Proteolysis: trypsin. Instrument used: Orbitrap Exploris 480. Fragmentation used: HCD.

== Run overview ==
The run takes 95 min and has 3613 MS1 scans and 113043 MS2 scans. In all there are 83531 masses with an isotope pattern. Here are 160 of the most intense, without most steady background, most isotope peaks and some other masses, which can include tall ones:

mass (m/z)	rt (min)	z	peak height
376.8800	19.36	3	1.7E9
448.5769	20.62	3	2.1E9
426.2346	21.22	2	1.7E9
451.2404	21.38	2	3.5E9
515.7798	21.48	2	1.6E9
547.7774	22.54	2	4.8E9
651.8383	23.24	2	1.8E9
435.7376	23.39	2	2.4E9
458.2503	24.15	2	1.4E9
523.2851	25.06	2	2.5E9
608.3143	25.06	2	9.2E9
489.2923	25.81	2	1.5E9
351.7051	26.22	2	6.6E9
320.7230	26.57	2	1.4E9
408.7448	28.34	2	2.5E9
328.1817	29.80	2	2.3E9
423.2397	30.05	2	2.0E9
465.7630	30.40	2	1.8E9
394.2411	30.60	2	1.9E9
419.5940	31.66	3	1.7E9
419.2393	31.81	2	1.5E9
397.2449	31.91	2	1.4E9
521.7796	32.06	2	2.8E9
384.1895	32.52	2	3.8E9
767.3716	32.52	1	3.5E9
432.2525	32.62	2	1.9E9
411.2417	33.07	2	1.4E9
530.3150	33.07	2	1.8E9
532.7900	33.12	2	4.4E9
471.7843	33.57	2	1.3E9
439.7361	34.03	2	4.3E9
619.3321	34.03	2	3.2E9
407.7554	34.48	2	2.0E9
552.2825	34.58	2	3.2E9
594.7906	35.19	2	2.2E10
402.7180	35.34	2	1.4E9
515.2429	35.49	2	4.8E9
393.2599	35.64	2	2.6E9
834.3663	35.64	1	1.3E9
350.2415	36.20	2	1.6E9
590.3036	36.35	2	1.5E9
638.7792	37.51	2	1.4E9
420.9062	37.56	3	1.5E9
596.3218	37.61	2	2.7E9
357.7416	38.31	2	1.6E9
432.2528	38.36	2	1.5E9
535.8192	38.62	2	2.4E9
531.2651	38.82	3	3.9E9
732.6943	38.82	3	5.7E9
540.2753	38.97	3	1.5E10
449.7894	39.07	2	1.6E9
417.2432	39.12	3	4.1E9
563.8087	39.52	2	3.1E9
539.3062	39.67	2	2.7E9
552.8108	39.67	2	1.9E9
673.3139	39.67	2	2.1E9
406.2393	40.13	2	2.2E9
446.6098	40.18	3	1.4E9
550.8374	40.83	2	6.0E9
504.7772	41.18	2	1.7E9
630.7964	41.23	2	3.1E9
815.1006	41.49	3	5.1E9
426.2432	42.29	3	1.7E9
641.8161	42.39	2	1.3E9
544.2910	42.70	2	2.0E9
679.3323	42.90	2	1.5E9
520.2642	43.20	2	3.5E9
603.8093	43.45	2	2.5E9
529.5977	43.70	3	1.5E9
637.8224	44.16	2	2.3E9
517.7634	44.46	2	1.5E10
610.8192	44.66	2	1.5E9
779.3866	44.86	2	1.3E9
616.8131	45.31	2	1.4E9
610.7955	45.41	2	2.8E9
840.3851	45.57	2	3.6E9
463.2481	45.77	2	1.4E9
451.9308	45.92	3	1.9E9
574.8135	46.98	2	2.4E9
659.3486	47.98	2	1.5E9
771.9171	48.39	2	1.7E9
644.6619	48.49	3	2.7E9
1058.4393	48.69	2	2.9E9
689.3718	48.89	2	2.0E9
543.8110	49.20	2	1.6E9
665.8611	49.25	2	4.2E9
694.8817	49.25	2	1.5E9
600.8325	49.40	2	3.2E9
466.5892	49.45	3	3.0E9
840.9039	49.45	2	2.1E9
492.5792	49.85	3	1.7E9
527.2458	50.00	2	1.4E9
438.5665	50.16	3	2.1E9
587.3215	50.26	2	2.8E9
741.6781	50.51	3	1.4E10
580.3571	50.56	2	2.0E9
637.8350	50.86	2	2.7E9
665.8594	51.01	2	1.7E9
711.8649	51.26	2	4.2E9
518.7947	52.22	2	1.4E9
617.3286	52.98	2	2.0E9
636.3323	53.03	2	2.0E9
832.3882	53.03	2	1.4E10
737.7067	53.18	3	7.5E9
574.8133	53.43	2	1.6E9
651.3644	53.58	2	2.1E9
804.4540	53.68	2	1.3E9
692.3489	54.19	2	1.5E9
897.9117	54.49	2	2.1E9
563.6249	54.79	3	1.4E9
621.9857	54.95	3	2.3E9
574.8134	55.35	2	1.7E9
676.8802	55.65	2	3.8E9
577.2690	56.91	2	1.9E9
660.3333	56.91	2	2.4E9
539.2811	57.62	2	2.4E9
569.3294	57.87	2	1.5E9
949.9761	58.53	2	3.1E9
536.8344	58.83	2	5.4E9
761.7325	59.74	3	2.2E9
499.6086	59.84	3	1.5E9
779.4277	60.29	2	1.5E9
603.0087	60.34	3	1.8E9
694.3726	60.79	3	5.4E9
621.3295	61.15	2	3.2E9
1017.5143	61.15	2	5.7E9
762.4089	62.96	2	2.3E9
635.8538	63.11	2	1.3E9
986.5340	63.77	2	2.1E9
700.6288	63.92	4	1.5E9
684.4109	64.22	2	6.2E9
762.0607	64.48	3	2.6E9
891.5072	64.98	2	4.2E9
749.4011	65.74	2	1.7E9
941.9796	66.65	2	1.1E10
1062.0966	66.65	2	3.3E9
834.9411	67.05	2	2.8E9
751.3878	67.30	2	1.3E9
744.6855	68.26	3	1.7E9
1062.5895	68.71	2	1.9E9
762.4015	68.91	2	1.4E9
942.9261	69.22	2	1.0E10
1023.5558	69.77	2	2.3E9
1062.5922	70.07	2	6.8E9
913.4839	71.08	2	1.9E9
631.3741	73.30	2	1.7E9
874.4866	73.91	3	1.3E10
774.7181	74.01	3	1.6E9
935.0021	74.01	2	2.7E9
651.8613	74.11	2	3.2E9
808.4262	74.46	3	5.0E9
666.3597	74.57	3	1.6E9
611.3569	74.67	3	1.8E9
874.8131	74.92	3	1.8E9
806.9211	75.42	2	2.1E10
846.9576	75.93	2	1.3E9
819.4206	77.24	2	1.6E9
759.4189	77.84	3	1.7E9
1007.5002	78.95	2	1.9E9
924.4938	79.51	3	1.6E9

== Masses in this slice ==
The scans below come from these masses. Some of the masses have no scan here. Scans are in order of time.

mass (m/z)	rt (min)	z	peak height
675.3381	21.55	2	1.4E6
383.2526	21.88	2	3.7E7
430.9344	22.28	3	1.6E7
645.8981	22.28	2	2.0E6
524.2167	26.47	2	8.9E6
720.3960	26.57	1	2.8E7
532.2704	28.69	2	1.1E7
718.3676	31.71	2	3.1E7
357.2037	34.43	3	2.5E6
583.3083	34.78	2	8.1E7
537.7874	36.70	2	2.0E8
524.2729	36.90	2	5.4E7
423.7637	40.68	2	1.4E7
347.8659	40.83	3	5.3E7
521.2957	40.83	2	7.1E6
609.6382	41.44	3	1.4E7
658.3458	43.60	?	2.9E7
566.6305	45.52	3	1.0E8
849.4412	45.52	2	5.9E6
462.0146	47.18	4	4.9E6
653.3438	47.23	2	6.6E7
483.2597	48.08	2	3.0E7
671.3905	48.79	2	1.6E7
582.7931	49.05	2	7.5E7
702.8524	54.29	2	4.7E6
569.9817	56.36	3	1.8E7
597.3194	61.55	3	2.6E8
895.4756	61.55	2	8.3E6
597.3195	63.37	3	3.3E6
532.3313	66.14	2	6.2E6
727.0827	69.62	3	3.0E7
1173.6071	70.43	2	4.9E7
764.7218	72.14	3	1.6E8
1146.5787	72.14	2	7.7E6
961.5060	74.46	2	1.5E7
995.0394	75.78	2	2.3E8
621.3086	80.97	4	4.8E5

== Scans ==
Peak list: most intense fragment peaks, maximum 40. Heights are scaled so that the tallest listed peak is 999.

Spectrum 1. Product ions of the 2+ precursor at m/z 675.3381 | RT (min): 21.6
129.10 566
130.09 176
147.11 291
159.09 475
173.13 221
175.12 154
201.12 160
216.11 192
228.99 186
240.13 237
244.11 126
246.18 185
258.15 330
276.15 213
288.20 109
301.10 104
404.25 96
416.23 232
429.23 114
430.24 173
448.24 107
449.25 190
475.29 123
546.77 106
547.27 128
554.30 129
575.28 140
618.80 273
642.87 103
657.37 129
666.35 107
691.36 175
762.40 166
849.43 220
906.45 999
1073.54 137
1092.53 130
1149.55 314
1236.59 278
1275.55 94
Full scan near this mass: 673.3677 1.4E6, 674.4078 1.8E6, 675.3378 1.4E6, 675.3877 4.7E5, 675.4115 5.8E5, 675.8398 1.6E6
Candidate peptides:
1. ISGWGSASEAKEK | 99%
Peak identities: 147.11: y(1), 276.15: y(2), 404.25: y(3), 475.29: y(4), 691.36: y(6), 762.40: y(7), 849.43: y(8), 906.45: y(9), 1092.53: y(10), 546.77: y(10)++, 1149.55: y(11), 575.28: y(11)++, 1236.59: y(12), 618.80: y(12)++, 201.12: b(2), 258.15: b(3), 129.10: y(1)-H2O, 130.09: y(1)-NH3, 240.13: b(3)-H2O, 173.13: a(2), 216.11: internal GW-CO, 244.11: internal GW, 159.09: W immonium, 547.27: y(10)++ 13C

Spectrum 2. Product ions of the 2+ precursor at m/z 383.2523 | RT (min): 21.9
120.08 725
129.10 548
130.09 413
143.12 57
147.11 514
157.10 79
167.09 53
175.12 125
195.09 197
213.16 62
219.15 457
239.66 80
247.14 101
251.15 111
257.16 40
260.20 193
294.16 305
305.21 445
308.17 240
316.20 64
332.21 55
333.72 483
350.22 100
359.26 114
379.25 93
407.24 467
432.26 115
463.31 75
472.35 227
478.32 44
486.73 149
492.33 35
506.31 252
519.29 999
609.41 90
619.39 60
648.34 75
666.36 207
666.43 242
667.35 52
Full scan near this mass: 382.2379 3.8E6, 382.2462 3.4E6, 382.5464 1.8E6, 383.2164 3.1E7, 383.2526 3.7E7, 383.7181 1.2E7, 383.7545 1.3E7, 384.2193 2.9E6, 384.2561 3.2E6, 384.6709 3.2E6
Candidate peptides:
1. VGHLVLK | 99%
Peak identities: 147.11: y(1), 260.20: y(2), 359.26: y(3), 472.35: y(4), 609.41: y(5), 305.21: y(5)++, 666.43: y(6), 333.72: y(6)++, 157.10: b(2), 294.16: b(3), 407.24: b(4), 506.31: b(5), 619.39: b(6), 130.09: y(1)-NH3, 129.10: a(2), 379.25: a(4), 167.09: internal GH-CO, 195.09: internal GH, 213.16: internal LV, 251.15: internal HL, 308.17: internal GHL, 350.22: internal HLV, 463.31: internal HLVL

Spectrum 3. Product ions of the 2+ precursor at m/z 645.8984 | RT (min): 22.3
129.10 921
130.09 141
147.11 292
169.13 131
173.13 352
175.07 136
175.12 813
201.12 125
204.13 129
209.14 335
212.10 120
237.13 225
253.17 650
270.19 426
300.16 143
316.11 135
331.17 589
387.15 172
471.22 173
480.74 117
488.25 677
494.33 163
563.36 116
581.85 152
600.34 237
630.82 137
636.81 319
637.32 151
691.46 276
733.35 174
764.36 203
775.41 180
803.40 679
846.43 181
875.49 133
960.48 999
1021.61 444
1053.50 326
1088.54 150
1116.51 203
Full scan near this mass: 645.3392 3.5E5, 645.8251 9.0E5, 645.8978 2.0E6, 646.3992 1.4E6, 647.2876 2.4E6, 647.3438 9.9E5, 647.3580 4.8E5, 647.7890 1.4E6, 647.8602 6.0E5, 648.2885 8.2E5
Candidate peptides:
1. IRPPVKPNLEK | 90%
Peak identities: 147.11: y(1), 600.34: y(5), 1021.61: y(9), 270.19: b(2), 563.36: b(5), 691.46: b(6), 129.10: y(1)-H2O, 130.09: y(1)-NH3, 253.17: b(2)-NH3

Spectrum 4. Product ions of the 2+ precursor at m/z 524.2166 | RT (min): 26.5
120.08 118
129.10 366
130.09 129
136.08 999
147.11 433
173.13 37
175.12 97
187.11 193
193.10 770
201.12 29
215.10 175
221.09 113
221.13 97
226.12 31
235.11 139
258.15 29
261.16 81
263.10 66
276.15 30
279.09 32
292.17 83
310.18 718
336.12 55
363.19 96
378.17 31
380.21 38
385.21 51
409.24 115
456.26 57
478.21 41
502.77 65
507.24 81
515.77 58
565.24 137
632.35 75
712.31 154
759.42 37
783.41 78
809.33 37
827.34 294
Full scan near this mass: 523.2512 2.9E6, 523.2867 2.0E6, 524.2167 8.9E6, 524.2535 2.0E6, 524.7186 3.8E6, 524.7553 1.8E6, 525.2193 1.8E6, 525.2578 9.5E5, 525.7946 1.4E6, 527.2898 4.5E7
Candidate peptides:
1. GYDFSDSEK | 99%
Peak identities: 147.11: y(1), 276.15: y(2), 363.19: y(3), 478.21: y(4), 565.24: y(5), 712.31: y(6), 827.34: y(7), 221.09: b(2), 336.12: b(3), 129.10: y(1)-H2O, 130.09: y(1)-NH3, 258.15: y(2)-H2O, 809.33: y(7)-H2O, 193.10: a(2), 235.11: internal FS, 263.10: internal DF, 120.08: F immonium, 136.08: Y immonium

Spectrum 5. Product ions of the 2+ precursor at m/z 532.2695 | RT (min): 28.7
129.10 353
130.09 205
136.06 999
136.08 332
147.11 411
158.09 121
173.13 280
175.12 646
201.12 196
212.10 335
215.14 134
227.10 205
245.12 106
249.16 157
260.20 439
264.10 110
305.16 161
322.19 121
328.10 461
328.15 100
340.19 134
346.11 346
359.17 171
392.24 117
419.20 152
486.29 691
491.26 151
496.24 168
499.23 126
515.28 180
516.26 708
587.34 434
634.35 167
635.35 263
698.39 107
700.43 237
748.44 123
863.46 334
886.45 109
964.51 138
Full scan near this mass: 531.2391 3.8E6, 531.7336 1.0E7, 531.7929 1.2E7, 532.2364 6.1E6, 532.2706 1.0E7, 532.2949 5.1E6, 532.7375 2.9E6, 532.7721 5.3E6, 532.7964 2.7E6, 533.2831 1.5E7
Candidate peptides:
1. ESM[+15.9949]ITPEIK | 99%
Peak identities: 147.11: y(1), 260.20: y(2), 486.29: y(4), 587.34: y(5), 700.43: y(6), 129.10: y(1)-H2O, 130.09: y(1)-NH3, 346.11: b(3)-H2O, 328.15: internal TPE, 340.19: internal PEI

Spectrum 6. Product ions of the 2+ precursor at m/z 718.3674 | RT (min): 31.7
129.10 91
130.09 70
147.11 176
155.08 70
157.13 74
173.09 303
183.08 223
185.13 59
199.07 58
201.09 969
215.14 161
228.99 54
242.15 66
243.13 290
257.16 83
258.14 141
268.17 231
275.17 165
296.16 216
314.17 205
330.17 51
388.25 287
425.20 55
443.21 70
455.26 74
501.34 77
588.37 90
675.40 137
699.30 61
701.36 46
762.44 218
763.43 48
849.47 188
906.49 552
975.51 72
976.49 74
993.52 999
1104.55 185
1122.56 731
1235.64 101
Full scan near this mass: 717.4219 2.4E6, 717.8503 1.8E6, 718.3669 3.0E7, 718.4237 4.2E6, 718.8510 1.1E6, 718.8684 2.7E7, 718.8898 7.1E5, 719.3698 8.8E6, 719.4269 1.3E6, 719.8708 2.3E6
Candidate peptides:
1. EAIESGSSSSILQK | 99%
Peak identities: 147.11: y(1), 275.17: y(2), 388.25: y(3), 501.34: y(4), 588.37: y(5), 675.40: y(6), 762.44: y(7), 849.47: y(8), 906.49: y(9), 993.52: y(10), 1122.56: y(11), 1235.64: y(12), 201.09: b(2), 314.17: b(3), 443.21: b(4), 129.10: y(1)-H2O, 130.09: y(1)-NH3, 257.16: y(2)-H2O, 258.14: y(2)-NH3, 975.51: y(10)-H2O, 976.49: y(10)-NH3, 1104.55: y(11)-H2O, 183.08: b(2)-H2O, 296.16: b(3)-H2O, 425.20: b(4)-H2O, 173.09: a(2), 157.13: internal AI-CO, 185.13: internal AI, 215.14: internal IE-CO, 242.15: internal LQ, 243.13: internal IE

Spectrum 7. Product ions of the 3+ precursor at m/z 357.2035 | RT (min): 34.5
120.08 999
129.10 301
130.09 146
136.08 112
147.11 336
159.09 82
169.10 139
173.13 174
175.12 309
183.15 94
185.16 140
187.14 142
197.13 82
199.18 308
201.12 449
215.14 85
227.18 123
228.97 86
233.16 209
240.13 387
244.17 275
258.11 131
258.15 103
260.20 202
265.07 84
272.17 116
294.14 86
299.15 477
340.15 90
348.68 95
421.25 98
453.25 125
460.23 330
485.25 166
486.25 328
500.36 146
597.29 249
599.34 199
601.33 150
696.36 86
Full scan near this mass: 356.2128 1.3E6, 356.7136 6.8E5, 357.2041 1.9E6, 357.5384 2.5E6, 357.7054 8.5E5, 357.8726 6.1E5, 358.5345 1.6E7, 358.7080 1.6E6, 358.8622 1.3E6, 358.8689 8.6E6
Candidate peptides:
1. FILVHGPMR | 95%
Peak identities: 175.12: y(1), 460.23: y(4), 597.29: y(5), 299.15: y(5)++, 696.36: y(6), 348.68: y(6)++, 453.25: y(8)-NH3++, 233.16: a(2), 120.08: F immonium

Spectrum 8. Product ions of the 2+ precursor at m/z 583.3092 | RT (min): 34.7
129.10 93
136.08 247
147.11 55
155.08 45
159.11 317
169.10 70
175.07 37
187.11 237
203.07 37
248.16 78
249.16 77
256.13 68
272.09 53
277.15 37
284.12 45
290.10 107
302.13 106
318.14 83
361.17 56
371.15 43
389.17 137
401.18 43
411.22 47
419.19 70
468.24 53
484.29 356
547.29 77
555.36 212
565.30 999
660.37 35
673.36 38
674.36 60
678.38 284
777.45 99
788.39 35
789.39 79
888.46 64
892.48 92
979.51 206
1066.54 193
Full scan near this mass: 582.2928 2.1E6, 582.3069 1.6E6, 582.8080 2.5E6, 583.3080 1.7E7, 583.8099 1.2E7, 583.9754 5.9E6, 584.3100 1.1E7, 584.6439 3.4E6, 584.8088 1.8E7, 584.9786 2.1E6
Candidate peptides:
1. VSSDVLPGYTK | 99%
Peak identities: 147.11: y(1), 248.16: y(2), 411.22: y(3), 468.24: y(4), 565.30: y(5), 678.38: y(6), 777.45: y(7), 892.48: y(8), 979.51: y(9), 1066.54: y(10), 187.11: b(2), 389.17: b(4), 129.10: y(1)-H2O, 547.29: y(5)-H2O, 660.37: y(6)-H2O, 169.10: b(2)-H2O, 256.13: b(3)-H2O, 371.15: b(4)-H2O, 159.11: a(2), 361.17: a(4), 155.08: internal PG, 175.07: internal SS, 203.07: internal SD, 272.09: internal SSD-H2O, 284.12: internal SDV-H2O, 290.10: internal SSD, 302.13: internal SDV, 318.14: internal PGY, 419.19: internal PGYT, 136.08: Y immonium

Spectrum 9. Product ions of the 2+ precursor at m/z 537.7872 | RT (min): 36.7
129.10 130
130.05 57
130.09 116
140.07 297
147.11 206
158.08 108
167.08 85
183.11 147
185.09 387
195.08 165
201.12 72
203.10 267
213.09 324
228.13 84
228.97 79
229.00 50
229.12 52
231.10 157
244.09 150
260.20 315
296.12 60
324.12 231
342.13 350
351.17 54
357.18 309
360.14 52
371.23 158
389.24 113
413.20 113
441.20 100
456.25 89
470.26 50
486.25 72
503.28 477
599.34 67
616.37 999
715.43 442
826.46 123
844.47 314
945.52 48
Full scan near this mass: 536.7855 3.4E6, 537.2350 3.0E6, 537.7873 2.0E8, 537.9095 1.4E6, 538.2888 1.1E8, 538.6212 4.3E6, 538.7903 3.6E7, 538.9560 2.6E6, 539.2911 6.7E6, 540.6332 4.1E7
Candidate peptides: not identified

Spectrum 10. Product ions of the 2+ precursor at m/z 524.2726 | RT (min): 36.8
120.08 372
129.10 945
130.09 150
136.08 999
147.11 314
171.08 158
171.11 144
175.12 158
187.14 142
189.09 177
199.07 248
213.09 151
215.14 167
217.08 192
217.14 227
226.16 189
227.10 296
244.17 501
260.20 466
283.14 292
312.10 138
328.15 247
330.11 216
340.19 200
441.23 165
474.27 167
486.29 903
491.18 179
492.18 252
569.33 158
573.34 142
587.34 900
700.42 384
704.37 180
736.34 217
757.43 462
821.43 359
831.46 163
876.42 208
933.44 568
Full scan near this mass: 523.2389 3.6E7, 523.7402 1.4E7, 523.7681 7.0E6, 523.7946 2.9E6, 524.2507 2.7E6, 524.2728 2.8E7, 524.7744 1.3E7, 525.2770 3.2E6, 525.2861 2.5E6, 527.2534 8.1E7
Relative to scan 5, this peptide measures about 15.99 Da lighter. Shared peaks include scan 5's y(1), y(2), y(4), y(5) and y(6).
Candidate peptides:
1. ESMITPEIK | 99%
Peak identities: 147.11: y(1), 260.20: y(2), 486.29: y(4), 587.34: y(5), 700.42: y(6), 831.46: y(7), 217.08: b(2), 129.10: y(1)-H2O, 130.09: y(1)-NH3, 569.33: y(5)-H2O, 199.07: b(2)-H2O, 330.11: b(3)-H2O, 189.09: a(2), 328.15: internal TPE, 340.19: internal PEI, 441.23: internal ITPE

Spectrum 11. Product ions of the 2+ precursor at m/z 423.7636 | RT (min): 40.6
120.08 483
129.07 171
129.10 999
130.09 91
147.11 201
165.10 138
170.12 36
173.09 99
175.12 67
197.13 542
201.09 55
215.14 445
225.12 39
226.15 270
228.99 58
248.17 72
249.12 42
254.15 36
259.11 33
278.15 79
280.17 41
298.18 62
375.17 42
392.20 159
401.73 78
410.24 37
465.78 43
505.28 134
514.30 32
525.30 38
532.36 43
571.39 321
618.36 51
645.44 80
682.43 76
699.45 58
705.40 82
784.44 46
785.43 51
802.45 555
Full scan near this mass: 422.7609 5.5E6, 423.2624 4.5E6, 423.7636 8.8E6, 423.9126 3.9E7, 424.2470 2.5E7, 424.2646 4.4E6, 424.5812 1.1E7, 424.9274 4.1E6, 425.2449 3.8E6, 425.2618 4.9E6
Candidate peptides:
1. FQGIIIR | 90%
Peak identities: 175.12: y(1), 571.39: y(5), 699.45: y(6), 682.43: y(6)-NH3, 259.11: b(2)-NH3, 120.08: F immonium

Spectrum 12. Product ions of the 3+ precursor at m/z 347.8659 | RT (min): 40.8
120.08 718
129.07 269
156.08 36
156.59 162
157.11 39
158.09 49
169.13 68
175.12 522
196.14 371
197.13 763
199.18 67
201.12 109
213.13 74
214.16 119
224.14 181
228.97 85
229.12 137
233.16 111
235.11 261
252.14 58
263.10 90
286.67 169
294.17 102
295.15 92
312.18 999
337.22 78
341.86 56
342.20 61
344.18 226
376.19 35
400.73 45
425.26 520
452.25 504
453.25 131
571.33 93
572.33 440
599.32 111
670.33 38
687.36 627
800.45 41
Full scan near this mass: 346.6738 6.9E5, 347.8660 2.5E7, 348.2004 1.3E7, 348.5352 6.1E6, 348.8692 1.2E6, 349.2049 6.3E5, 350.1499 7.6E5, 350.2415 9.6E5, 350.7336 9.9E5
Candidate peptides:
1. QIIDFIHR | 99%
Peak identities: 175.12: y(1), 312.18: y(2), 156.59: y(2)++, 425.26: y(3), 213.13: y(3)++, 572.33: y(4), 286.67: y(4)++, 687.36: y(5), 344.18: y(5)++, 400.73: y(6)++, 157.11: y(1)-H2O, 158.09: y(1)-NH3, 294.17: y(2)-H2O, 295.15: y(2)-NH3, 670.33: y(5)-NH3, 224.14: b(2)-H2O, 337.22: b(3)-H2O, 452.25: b(4)-H2O, 599.32: b(5)-H2O, 214.16: a(2), 341.86: precursor-H2O+++, 201.12: internal ID-CO, 229.12: internal ID, 235.11: internal DF-CO, 263.10: internal DF, 376.19: internal IDF, 120.08: F immonium, 342.20: precursor-H2O+++ 13C

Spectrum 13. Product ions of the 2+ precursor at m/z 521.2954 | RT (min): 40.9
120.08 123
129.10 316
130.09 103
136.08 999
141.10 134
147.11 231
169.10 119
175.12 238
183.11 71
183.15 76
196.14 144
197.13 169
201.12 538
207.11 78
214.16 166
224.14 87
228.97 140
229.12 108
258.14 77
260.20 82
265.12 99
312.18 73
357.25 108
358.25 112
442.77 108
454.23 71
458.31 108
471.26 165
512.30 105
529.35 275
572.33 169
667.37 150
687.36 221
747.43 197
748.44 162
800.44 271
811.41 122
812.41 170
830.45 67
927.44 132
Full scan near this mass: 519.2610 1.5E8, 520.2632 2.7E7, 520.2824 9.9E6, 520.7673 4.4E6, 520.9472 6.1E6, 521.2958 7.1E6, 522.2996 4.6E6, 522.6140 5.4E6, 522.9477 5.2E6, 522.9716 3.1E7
The same neutral mass as scan 12, at another charge and at about the same time. Shared peaks include that scan's y(1), y(2), y(4) and y(5).
Candidate peptides:
1. QIIDFIHR | 99%
Peak identities: 175.12: y(1), 312.18: y(2), 572.33: y(4), 687.36: y(5), 800.44: y(6), 224.14: b(2)-H2O, 214.16: a(2), 512.30: precursor-H2O++, 120.08: F immonium

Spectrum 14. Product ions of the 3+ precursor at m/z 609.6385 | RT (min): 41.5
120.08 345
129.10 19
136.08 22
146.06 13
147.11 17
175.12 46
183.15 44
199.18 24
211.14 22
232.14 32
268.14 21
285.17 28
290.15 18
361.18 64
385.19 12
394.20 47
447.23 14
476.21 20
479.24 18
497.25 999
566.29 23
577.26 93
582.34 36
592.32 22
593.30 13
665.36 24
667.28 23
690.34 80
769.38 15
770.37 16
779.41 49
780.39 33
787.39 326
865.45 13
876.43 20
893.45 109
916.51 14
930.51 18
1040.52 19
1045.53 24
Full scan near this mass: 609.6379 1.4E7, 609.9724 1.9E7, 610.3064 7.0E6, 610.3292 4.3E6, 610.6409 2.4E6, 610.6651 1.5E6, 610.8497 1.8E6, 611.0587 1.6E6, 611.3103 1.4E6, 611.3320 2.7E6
Candidate peptides:
1. ILSHDVNNFPLTDEGR | 99%
Peak identities: 175.12: y(1), 232.14: y(2), 361.18: y(3), 476.21: y(4), 577.26: y(5), 690.34: y(6), 787.39: y(7), 394.20: y(7)++, 566.29: b(5), 665.36: b(6), 779.41: b(7), 893.45: b(8), 447.23: b(8)++, 1040.52: b(9), 769.38: y(7)-H2O, 770.37: y(7)-NH3, 385.19: y(7)-H2O++, 876.43: b(8)-NH3, 199.18: a(2), 865.45: a(8), 183.15: internal PL-CO, 211.14: internal PL, 120.08: F immonium

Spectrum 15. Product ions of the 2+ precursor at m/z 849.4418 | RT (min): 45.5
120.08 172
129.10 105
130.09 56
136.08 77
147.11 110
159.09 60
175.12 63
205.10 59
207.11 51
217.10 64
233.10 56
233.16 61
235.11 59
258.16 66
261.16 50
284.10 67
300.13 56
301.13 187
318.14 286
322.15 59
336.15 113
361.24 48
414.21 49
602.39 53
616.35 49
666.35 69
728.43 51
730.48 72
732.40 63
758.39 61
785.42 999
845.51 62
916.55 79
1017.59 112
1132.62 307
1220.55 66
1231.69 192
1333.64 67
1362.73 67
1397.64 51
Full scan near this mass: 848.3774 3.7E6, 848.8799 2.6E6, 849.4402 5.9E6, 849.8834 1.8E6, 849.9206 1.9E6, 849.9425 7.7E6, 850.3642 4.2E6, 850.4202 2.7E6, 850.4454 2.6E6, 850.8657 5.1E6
Candidate peptides: not identified

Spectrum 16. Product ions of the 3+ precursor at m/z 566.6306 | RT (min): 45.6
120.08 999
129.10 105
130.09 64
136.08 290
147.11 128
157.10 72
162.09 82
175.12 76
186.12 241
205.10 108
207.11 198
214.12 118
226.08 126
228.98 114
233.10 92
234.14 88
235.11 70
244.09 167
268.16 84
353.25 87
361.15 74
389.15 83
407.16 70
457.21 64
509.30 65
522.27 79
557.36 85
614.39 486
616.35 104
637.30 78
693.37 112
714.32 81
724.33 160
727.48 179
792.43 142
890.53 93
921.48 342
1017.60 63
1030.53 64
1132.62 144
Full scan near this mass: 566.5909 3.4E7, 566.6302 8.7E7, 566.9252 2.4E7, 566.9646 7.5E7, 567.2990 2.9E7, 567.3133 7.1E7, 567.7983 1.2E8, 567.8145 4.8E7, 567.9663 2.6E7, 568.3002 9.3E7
Candidate peptides: no confident match

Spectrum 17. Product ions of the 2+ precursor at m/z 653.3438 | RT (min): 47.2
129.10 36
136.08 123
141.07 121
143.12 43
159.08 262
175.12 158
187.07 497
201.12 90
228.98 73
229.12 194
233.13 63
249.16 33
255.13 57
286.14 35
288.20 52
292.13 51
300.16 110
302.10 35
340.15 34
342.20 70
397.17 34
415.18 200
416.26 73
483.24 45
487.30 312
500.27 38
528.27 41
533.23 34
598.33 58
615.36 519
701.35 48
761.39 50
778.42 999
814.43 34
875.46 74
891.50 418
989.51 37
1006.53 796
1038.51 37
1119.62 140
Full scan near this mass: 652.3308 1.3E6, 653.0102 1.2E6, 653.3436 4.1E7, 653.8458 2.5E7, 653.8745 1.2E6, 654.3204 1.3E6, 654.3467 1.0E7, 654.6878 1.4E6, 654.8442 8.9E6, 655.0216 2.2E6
Candidate peptides:
1. GEIDLYQAQLR | 99%
Peak identities: 175.12: y(1), 288.20: y(2), 416.26: y(3), 487.30: y(4), 615.36: y(5), 778.42: y(6), 891.50: y(7), 1006.53: y(8), 1119.62: y(9), 187.07: b(2), 300.16: b(3), 415.18: b(4), 528.27: b(5), 598.33: y(5)-NH3, 761.39: y(6)-NH3, 989.51: y(8)-NH3, 397.17: b(4)-H2O, 159.08: a(2), 500.27: a(5), 201.12: internal ID-CO, 229.12: internal ID, 292.13: internal YQ, 342.20: internal IDL, 136.08: Y immonium

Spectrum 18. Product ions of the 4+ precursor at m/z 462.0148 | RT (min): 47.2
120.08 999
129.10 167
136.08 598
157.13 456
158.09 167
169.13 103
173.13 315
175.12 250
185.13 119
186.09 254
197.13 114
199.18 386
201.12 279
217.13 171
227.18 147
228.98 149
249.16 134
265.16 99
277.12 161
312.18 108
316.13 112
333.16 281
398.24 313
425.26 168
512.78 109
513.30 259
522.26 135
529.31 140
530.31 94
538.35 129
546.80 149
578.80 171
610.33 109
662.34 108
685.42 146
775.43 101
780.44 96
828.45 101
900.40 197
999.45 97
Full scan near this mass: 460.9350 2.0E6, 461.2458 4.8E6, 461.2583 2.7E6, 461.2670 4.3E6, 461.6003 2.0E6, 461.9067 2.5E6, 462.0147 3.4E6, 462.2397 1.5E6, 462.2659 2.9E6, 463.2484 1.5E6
Candidate peptides:
1. YIEK[+14.0157]NLINGTFLIHR | 65%
2. YIE[+14.0157]KNLINGTFLIHR | 20%
Same sequence; the site is what is uncertain.
Peak identities (top candidate): 175.12: y(1), 312.18: y(2), 425.26: y(3), 538.35: y(4), 685.42: y(5), 662.34: b(5), 775.43: b(6), 530.31: b(9)++, 158.09: y(1)-NH3, 249.16: a(2), 398.24: internal LING, 120.08: F immonium, 136.08: Y immonium

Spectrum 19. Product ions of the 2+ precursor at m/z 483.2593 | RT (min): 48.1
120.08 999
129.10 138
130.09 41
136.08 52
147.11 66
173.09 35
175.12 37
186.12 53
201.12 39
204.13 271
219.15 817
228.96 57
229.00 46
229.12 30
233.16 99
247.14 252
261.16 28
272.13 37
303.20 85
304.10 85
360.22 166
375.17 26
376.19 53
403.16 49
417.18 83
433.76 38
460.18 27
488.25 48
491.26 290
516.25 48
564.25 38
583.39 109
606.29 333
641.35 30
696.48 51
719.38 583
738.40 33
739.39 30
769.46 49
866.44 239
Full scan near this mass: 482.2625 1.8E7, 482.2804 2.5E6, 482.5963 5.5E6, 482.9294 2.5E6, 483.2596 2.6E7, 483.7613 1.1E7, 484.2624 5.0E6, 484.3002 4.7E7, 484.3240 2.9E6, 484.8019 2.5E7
Candidate peptides: unidentified

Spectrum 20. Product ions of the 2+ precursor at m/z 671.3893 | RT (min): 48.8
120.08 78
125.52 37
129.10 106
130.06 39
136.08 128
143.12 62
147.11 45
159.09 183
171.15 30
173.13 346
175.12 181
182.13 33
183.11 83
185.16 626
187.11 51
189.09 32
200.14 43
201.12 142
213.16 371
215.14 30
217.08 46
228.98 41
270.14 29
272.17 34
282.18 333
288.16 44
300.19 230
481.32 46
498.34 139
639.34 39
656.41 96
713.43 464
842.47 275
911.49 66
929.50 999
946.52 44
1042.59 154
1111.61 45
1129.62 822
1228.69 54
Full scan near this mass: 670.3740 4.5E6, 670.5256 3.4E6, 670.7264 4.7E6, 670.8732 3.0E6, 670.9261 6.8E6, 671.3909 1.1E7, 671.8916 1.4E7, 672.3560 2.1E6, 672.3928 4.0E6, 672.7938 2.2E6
Candidate peptides:
1. IVSISEGGTPLIR | 99%
Peak identities: 175.12: y(1), 498.34: y(4), 656.41: y(6), 713.43: y(7), 842.47: y(8), 929.50: y(9), 1042.59: y(10), 1129.62: y(11), 1228.69: y(12), 213.16: b(2), 300.19: b(3), 481.32: y(4)-NH3, 911.49: y(9)-H2O, 1111.61: y(11)-H2O, 282.18: b(3)-H2O, 185.16: a(2), 173.13: internal SI-CO, 183.11: internal SI-H2O, 187.11: internal VS, 189.09: internal SE-CO, 201.12: internal SI, 217.08: internal SE, 270.14: internal SIS-H2O, 288.16: internal SIS

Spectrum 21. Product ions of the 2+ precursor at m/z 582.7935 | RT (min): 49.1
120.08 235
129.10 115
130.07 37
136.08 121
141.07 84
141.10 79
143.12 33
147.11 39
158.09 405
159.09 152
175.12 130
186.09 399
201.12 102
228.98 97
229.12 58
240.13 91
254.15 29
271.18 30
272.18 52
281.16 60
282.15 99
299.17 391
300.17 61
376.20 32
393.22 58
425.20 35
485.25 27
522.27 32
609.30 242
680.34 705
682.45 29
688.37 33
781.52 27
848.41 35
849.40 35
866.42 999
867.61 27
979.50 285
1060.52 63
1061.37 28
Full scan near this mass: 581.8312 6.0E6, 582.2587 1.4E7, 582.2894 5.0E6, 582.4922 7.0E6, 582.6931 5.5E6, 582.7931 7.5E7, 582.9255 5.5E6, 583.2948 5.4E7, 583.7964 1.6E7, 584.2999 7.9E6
Candidate peptides: no confident match

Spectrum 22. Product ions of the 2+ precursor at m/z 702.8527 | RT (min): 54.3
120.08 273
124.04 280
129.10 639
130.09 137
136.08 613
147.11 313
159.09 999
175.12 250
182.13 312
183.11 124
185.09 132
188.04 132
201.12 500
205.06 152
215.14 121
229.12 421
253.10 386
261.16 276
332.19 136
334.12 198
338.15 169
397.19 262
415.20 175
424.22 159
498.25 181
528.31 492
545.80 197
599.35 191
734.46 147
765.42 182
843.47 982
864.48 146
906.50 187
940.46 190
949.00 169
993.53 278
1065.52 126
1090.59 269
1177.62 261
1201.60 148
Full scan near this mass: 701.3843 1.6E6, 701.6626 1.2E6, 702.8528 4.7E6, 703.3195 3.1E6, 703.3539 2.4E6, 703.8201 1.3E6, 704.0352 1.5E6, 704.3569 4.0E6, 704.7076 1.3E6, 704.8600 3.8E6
Candidate peptides:
1. EVWM[+15.9949]PFAPVANK | 99%
Peak identities: 147.11: y(1), 261.16: y(2), 332.19: y(3), 528.31: y(5), 599.35: y(6), 843.47: y(8), 229.12: b(2), 415.20: b(3), 129.10: y(1)-H2O, 130.09: y(1)-NH3, 397.19: b(3)-H2O, 201.12: a(2), 334.12: internal WM[+15.9949], 120.08: F immonium, 159.09: W immonium

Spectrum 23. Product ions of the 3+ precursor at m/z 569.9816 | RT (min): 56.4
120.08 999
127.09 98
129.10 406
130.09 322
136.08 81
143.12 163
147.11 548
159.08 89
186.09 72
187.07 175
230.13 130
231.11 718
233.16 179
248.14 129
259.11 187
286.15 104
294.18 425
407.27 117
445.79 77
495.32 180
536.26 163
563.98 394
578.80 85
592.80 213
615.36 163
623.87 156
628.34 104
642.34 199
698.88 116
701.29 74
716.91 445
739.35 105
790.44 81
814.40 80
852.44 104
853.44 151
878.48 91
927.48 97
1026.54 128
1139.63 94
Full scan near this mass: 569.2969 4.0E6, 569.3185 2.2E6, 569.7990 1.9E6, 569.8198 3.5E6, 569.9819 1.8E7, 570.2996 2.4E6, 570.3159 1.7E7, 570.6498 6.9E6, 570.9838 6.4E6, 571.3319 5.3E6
Candidate peptides:
1. QFGEQEVK[+14.0157]EIVLFK | 65%
2. QFGEQEVKE[+14.0157]IVLFK | 20%
Same sequence; the site is what is uncertain.
Peak identities (top candidate): 147.11: y(1), 294.18: y(2), 407.27: y(3), 445.79: y(7)++, 495.32: y(8)++, 623.87: y(10)++, 716.91: y(12)++, 790.44: y(13)++, 129.10: y(1)-H2O, 130.09: y(1)-NH3, 615.36: y(10)-NH3++, 259.11: b(2)-NH3, 701.29: b(6)-H2O, 536.26: b(9)-H2O++, 592.80: b(10)-H2O++, 642.34: b(11)-H2O++, 698.88: b(12)-H2O++, 248.14: a(2), 563.98: precursor-H2O+++, 159.08: internal GE-CO, 187.07: internal GE, 120.08: F immonium

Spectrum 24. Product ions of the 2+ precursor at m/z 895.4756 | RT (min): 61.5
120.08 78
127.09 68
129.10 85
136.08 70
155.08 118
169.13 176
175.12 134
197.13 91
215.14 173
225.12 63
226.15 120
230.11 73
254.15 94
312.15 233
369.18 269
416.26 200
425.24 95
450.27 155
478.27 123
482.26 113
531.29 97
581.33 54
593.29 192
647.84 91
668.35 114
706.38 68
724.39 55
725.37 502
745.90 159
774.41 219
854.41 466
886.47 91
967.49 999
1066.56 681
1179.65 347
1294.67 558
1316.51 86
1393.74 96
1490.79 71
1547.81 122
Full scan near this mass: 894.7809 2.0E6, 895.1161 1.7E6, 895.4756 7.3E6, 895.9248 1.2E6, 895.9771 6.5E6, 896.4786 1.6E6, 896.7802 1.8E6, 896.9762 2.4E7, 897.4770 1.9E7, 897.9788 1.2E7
Candidate peptides:
1. ELGPVDLVLEGHDQLR | 99%
Peak identities: 175.12: y(1), 416.26: y(3), 531.29: y(4), 668.35: y(5), 725.37: y(6), 854.41: y(7), 967.49: y(8), 1066.56: y(9), 1179.65: y(10), 1294.67: y(11), 647.84: y(11)++, 1393.74: y(12), 1490.79: y(13), 745.90: y(13)++, 1547.81: y(14), 774.41: y(14)++, 724.39: b(7), 225.12: b(2)-H2O, 478.27: b(5)-H2O, 593.29: b(6)-H2O, 706.38: b(7)-H2O, 215.14: a(2), 886.47: precursor-H2O++, 127.09: internal GP-CO, 155.08: internal GP, 169.13: internal PV-CO, 197.13: internal PV, 254.15: internal GPV, 312.15: internal PVD, 369.18: internal GPVD, 425.24: internal PVDL

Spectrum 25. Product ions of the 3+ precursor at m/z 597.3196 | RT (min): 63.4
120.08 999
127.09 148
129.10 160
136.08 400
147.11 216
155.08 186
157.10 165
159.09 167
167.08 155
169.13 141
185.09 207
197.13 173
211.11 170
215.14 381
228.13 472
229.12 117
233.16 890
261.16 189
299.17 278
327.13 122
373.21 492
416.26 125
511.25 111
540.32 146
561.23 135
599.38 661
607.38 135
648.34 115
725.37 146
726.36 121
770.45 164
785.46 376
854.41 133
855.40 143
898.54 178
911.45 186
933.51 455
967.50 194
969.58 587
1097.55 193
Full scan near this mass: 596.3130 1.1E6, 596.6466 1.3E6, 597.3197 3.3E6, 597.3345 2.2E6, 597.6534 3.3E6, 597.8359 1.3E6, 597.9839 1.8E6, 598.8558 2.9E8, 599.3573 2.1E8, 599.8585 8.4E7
The same neutral mass as scan 24, at another charge, but 2 min later. Shared peaks include that scan's y(3), y(6), y(7) and y(8).
Candidate peptides:
1. ELGPVDLVLEGHDQLR | 90%
Peak identities: 416.26: y(3), 725.37: y(6), 854.41: y(7), 967.50: y(8), 215.14: a(2)

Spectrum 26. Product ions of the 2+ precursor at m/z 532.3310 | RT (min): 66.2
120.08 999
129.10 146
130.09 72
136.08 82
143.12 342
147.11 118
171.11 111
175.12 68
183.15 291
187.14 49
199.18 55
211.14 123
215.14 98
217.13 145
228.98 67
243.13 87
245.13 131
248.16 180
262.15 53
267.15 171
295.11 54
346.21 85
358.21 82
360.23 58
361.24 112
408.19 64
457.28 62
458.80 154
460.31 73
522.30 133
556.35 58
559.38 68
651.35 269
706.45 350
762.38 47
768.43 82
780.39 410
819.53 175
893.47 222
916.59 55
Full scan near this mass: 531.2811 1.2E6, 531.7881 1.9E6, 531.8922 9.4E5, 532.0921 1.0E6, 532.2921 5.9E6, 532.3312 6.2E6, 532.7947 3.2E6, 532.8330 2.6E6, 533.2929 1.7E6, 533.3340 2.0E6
Candidate peptides:
1. FPIFVVITK | 99%
Peak identities: 147.11: y(1), 248.16: y(2), 361.24: y(3), 460.31: y(4), 559.38: y(5), 706.45: y(6), 819.53: y(7), 916.59: y(8), 458.80: y(8)++, 245.13: b(2), 358.21: b(3), 129.10: y(1)-H2O, 130.09: y(1)-NH3, 217.13: a(2), 183.15: internal PI-CO, 187.14: internal IT-CO, 211.14: internal PI, 215.14: internal IT, 346.21: internal FVV, 360.23: internal IFV, 457.28: internal PIFV, 556.35: internal PIFVV, 120.08: F immonium

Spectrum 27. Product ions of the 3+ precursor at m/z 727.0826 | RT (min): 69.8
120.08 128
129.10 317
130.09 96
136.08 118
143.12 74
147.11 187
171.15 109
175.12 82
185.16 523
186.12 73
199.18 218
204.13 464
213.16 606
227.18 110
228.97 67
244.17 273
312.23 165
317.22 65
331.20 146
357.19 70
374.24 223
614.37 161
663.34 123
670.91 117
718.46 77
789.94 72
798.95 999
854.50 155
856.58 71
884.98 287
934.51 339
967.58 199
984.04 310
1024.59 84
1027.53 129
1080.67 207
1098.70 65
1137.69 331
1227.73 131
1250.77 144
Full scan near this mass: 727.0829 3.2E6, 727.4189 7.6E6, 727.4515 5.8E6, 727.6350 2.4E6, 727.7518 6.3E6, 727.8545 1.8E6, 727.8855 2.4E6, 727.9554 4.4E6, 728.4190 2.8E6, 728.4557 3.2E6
Candidate peptides:
1. VLVVGDPGRAELLSSLLESPK | 90%
Peak identities: 147.11: y(1), 244.17: y(2), 331.20: y(3), 798.95: y(15)++, 884.98: y(17)++, 934.51: y(18)++, 984.04: y(19)++, 213.16: b(2), 312.23: b(3), 129.10: y(1)-H2O, 130.09: y(1)-NH3, 789.94: y(15)-H2O++, 185.16: a(2), 199.18: internal LL-CO, 227.18: internal LL, 357.19: internal RAE

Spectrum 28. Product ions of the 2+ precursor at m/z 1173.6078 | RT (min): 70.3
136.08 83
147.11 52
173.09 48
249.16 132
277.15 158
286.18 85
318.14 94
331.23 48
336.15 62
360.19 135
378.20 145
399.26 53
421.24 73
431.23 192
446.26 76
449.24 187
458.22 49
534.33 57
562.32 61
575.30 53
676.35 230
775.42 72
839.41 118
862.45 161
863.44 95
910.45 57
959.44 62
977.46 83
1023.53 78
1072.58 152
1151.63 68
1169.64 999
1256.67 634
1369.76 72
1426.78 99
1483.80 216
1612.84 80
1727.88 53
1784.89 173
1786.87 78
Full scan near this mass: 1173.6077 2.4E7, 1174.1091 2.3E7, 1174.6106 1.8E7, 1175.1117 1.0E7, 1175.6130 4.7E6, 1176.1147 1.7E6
Candidate peptides:
1. IYTALGDEGGISPPLSVTEDALK | 99%
Peak identities: 147.11: y(1), 331.23: y(3), 446.26: y(4), 575.30: y(5), 676.35: y(6), 775.42: y(7), 862.45: y(8), 1072.58: y(10), 1169.64: y(11), 1256.67: y(12), 1369.76: y(13), 1426.78: y(14), 1483.80: y(15), 1612.84: y(16), 1727.88: y(17), 1784.89: y(18), 277.15: b(2), 378.20: b(3), 449.24: b(4), 562.32: b(5), 977.46: b(10), 1151.63: y(11)-H2O, 360.19: b(3)-H2O, 431.23: b(4)-H2O, 959.44: b(10)-H2O, 249.16: a(2), 421.24: a(4), 534.33: a(5), 173.09: internal TA, 286.18: internal TAL, 318.14: internal YTA-H2O, 336.15: internal YTA, 136.08: Y immonium

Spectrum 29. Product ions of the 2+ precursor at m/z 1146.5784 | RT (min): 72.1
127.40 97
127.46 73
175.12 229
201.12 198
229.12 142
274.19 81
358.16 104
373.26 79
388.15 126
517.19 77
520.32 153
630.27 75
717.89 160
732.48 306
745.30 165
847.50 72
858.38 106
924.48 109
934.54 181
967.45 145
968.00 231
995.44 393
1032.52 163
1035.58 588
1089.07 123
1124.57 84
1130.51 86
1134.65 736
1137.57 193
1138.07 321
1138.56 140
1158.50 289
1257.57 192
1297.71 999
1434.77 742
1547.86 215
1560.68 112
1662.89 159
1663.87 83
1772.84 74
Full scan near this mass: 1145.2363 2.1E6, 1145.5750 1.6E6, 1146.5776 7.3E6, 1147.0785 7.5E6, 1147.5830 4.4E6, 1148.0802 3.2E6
Candidate peptides:
1. DIESGQDLHYVTSDLVFVVR | 99%
Peak identities: 175.12: y(1), 274.19: y(2), 373.26: y(3), 520.32: y(4), 732.48: y(6), 847.50: y(7), 934.54: y(8), 1035.58: y(9), 1134.65: y(10), 1297.71: y(11), 1434.77: y(12), 717.89: y(12)++, 1547.86: y(13), 1662.89: y(14), 924.48: y(16)++, 968.00: y(17)++, 1032.52: y(18)++, 1089.07: y(19)++, 229.12: b(2), 358.16: b(3), 630.27: b(6), 745.30: b(7), 858.38: b(8), 995.44: b(9), 1158.50: b(10), 1257.57: b(11), 1560.68: b(14), 1772.84: b(16), 201.12: a(2), 967.45: a(9), 1130.51: a(10), 1137.57: precursor-H2O++, 1138.07: precursor-NH3++, 388.15: internal SGQD

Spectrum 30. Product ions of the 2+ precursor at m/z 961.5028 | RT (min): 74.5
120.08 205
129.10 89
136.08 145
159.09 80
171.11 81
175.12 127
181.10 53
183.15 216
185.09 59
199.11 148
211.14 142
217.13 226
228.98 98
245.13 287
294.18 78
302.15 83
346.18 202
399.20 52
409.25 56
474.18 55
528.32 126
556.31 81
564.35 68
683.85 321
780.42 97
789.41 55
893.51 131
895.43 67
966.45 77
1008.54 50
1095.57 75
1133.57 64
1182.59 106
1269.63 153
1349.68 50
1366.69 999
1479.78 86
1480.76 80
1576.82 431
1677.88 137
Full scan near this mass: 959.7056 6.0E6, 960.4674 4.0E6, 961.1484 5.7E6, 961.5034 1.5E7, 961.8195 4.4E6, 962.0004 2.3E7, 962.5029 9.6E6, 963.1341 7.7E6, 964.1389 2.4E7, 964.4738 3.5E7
Candidate peptides: none found

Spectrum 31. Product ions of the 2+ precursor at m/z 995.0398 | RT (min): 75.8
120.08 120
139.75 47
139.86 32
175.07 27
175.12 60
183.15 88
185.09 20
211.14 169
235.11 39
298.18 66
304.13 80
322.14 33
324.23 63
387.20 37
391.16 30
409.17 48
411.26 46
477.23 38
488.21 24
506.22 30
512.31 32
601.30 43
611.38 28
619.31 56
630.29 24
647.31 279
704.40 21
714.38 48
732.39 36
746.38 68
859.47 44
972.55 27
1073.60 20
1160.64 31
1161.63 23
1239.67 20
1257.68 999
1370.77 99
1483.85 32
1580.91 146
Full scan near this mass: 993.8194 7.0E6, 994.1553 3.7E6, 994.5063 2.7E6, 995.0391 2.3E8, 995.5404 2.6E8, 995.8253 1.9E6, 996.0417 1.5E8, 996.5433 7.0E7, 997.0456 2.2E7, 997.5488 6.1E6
Candidate peptides: unassigned

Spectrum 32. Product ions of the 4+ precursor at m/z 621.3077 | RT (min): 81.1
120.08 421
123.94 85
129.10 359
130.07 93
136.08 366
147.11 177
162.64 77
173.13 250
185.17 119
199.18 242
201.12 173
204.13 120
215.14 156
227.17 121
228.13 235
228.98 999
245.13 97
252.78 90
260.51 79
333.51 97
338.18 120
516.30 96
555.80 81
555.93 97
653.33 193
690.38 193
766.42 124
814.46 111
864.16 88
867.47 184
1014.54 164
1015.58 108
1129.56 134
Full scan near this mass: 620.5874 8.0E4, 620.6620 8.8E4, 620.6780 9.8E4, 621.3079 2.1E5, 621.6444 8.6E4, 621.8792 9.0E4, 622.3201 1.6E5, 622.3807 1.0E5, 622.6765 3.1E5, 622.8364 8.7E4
Candidate peptides: not identified

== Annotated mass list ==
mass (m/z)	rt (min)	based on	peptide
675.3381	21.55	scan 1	ISGWGSASEAKEK
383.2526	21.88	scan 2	VGHLVLK
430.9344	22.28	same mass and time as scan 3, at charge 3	IRPPVKPNLEK
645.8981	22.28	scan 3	IRPPVKPNLEK
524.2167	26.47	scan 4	GYDFSDSEK
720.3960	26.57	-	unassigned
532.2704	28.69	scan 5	ESM[+15.9949]ITPEIK
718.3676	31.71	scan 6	EAIESGSSSSILQK
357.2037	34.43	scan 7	FILVHGPMR
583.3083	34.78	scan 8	VSSDVLPGYTK
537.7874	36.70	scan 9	unassigned
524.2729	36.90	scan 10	ESMITPEIK
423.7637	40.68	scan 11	FQGIIIR
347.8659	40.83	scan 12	QIIDFIHR
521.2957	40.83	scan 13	QIIDFIHR
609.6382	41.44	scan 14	ILSHDVNNFPLTDEGR
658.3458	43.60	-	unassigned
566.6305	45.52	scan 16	unassigned
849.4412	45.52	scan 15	unassigned
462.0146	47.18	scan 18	YIEK[+14.0157]NLINGTFLIHR (site uncertain)
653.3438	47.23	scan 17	GEIDLYQAQLR
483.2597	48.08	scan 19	unassigned
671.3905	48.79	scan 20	IVSISEGGTPLIR
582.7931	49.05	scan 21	unassigned
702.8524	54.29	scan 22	EVWM[+15.9949]PFAPVANK
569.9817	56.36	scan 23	QFGEQEVK[+14.0157]EIVLFK (site uncertain)
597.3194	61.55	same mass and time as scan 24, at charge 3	ELGPVDLVLEGHDQLR
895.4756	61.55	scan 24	ELGPVDLVLEGHDQLR
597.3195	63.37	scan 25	ELGPVDLVLEGHDQLR
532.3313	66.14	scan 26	FPIFVVITK
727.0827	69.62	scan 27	VLVVGDPGRAELLSSLLESPK
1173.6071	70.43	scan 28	IYTALGDEGGISPPLSVTEDALK
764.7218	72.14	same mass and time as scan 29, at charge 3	DIESGQDLHYVTSDLVFVVR
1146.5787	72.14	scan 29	DIESGQDLHYVTSDLVFVVR
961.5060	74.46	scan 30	unassigned
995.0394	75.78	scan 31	unassigned
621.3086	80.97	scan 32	unassigned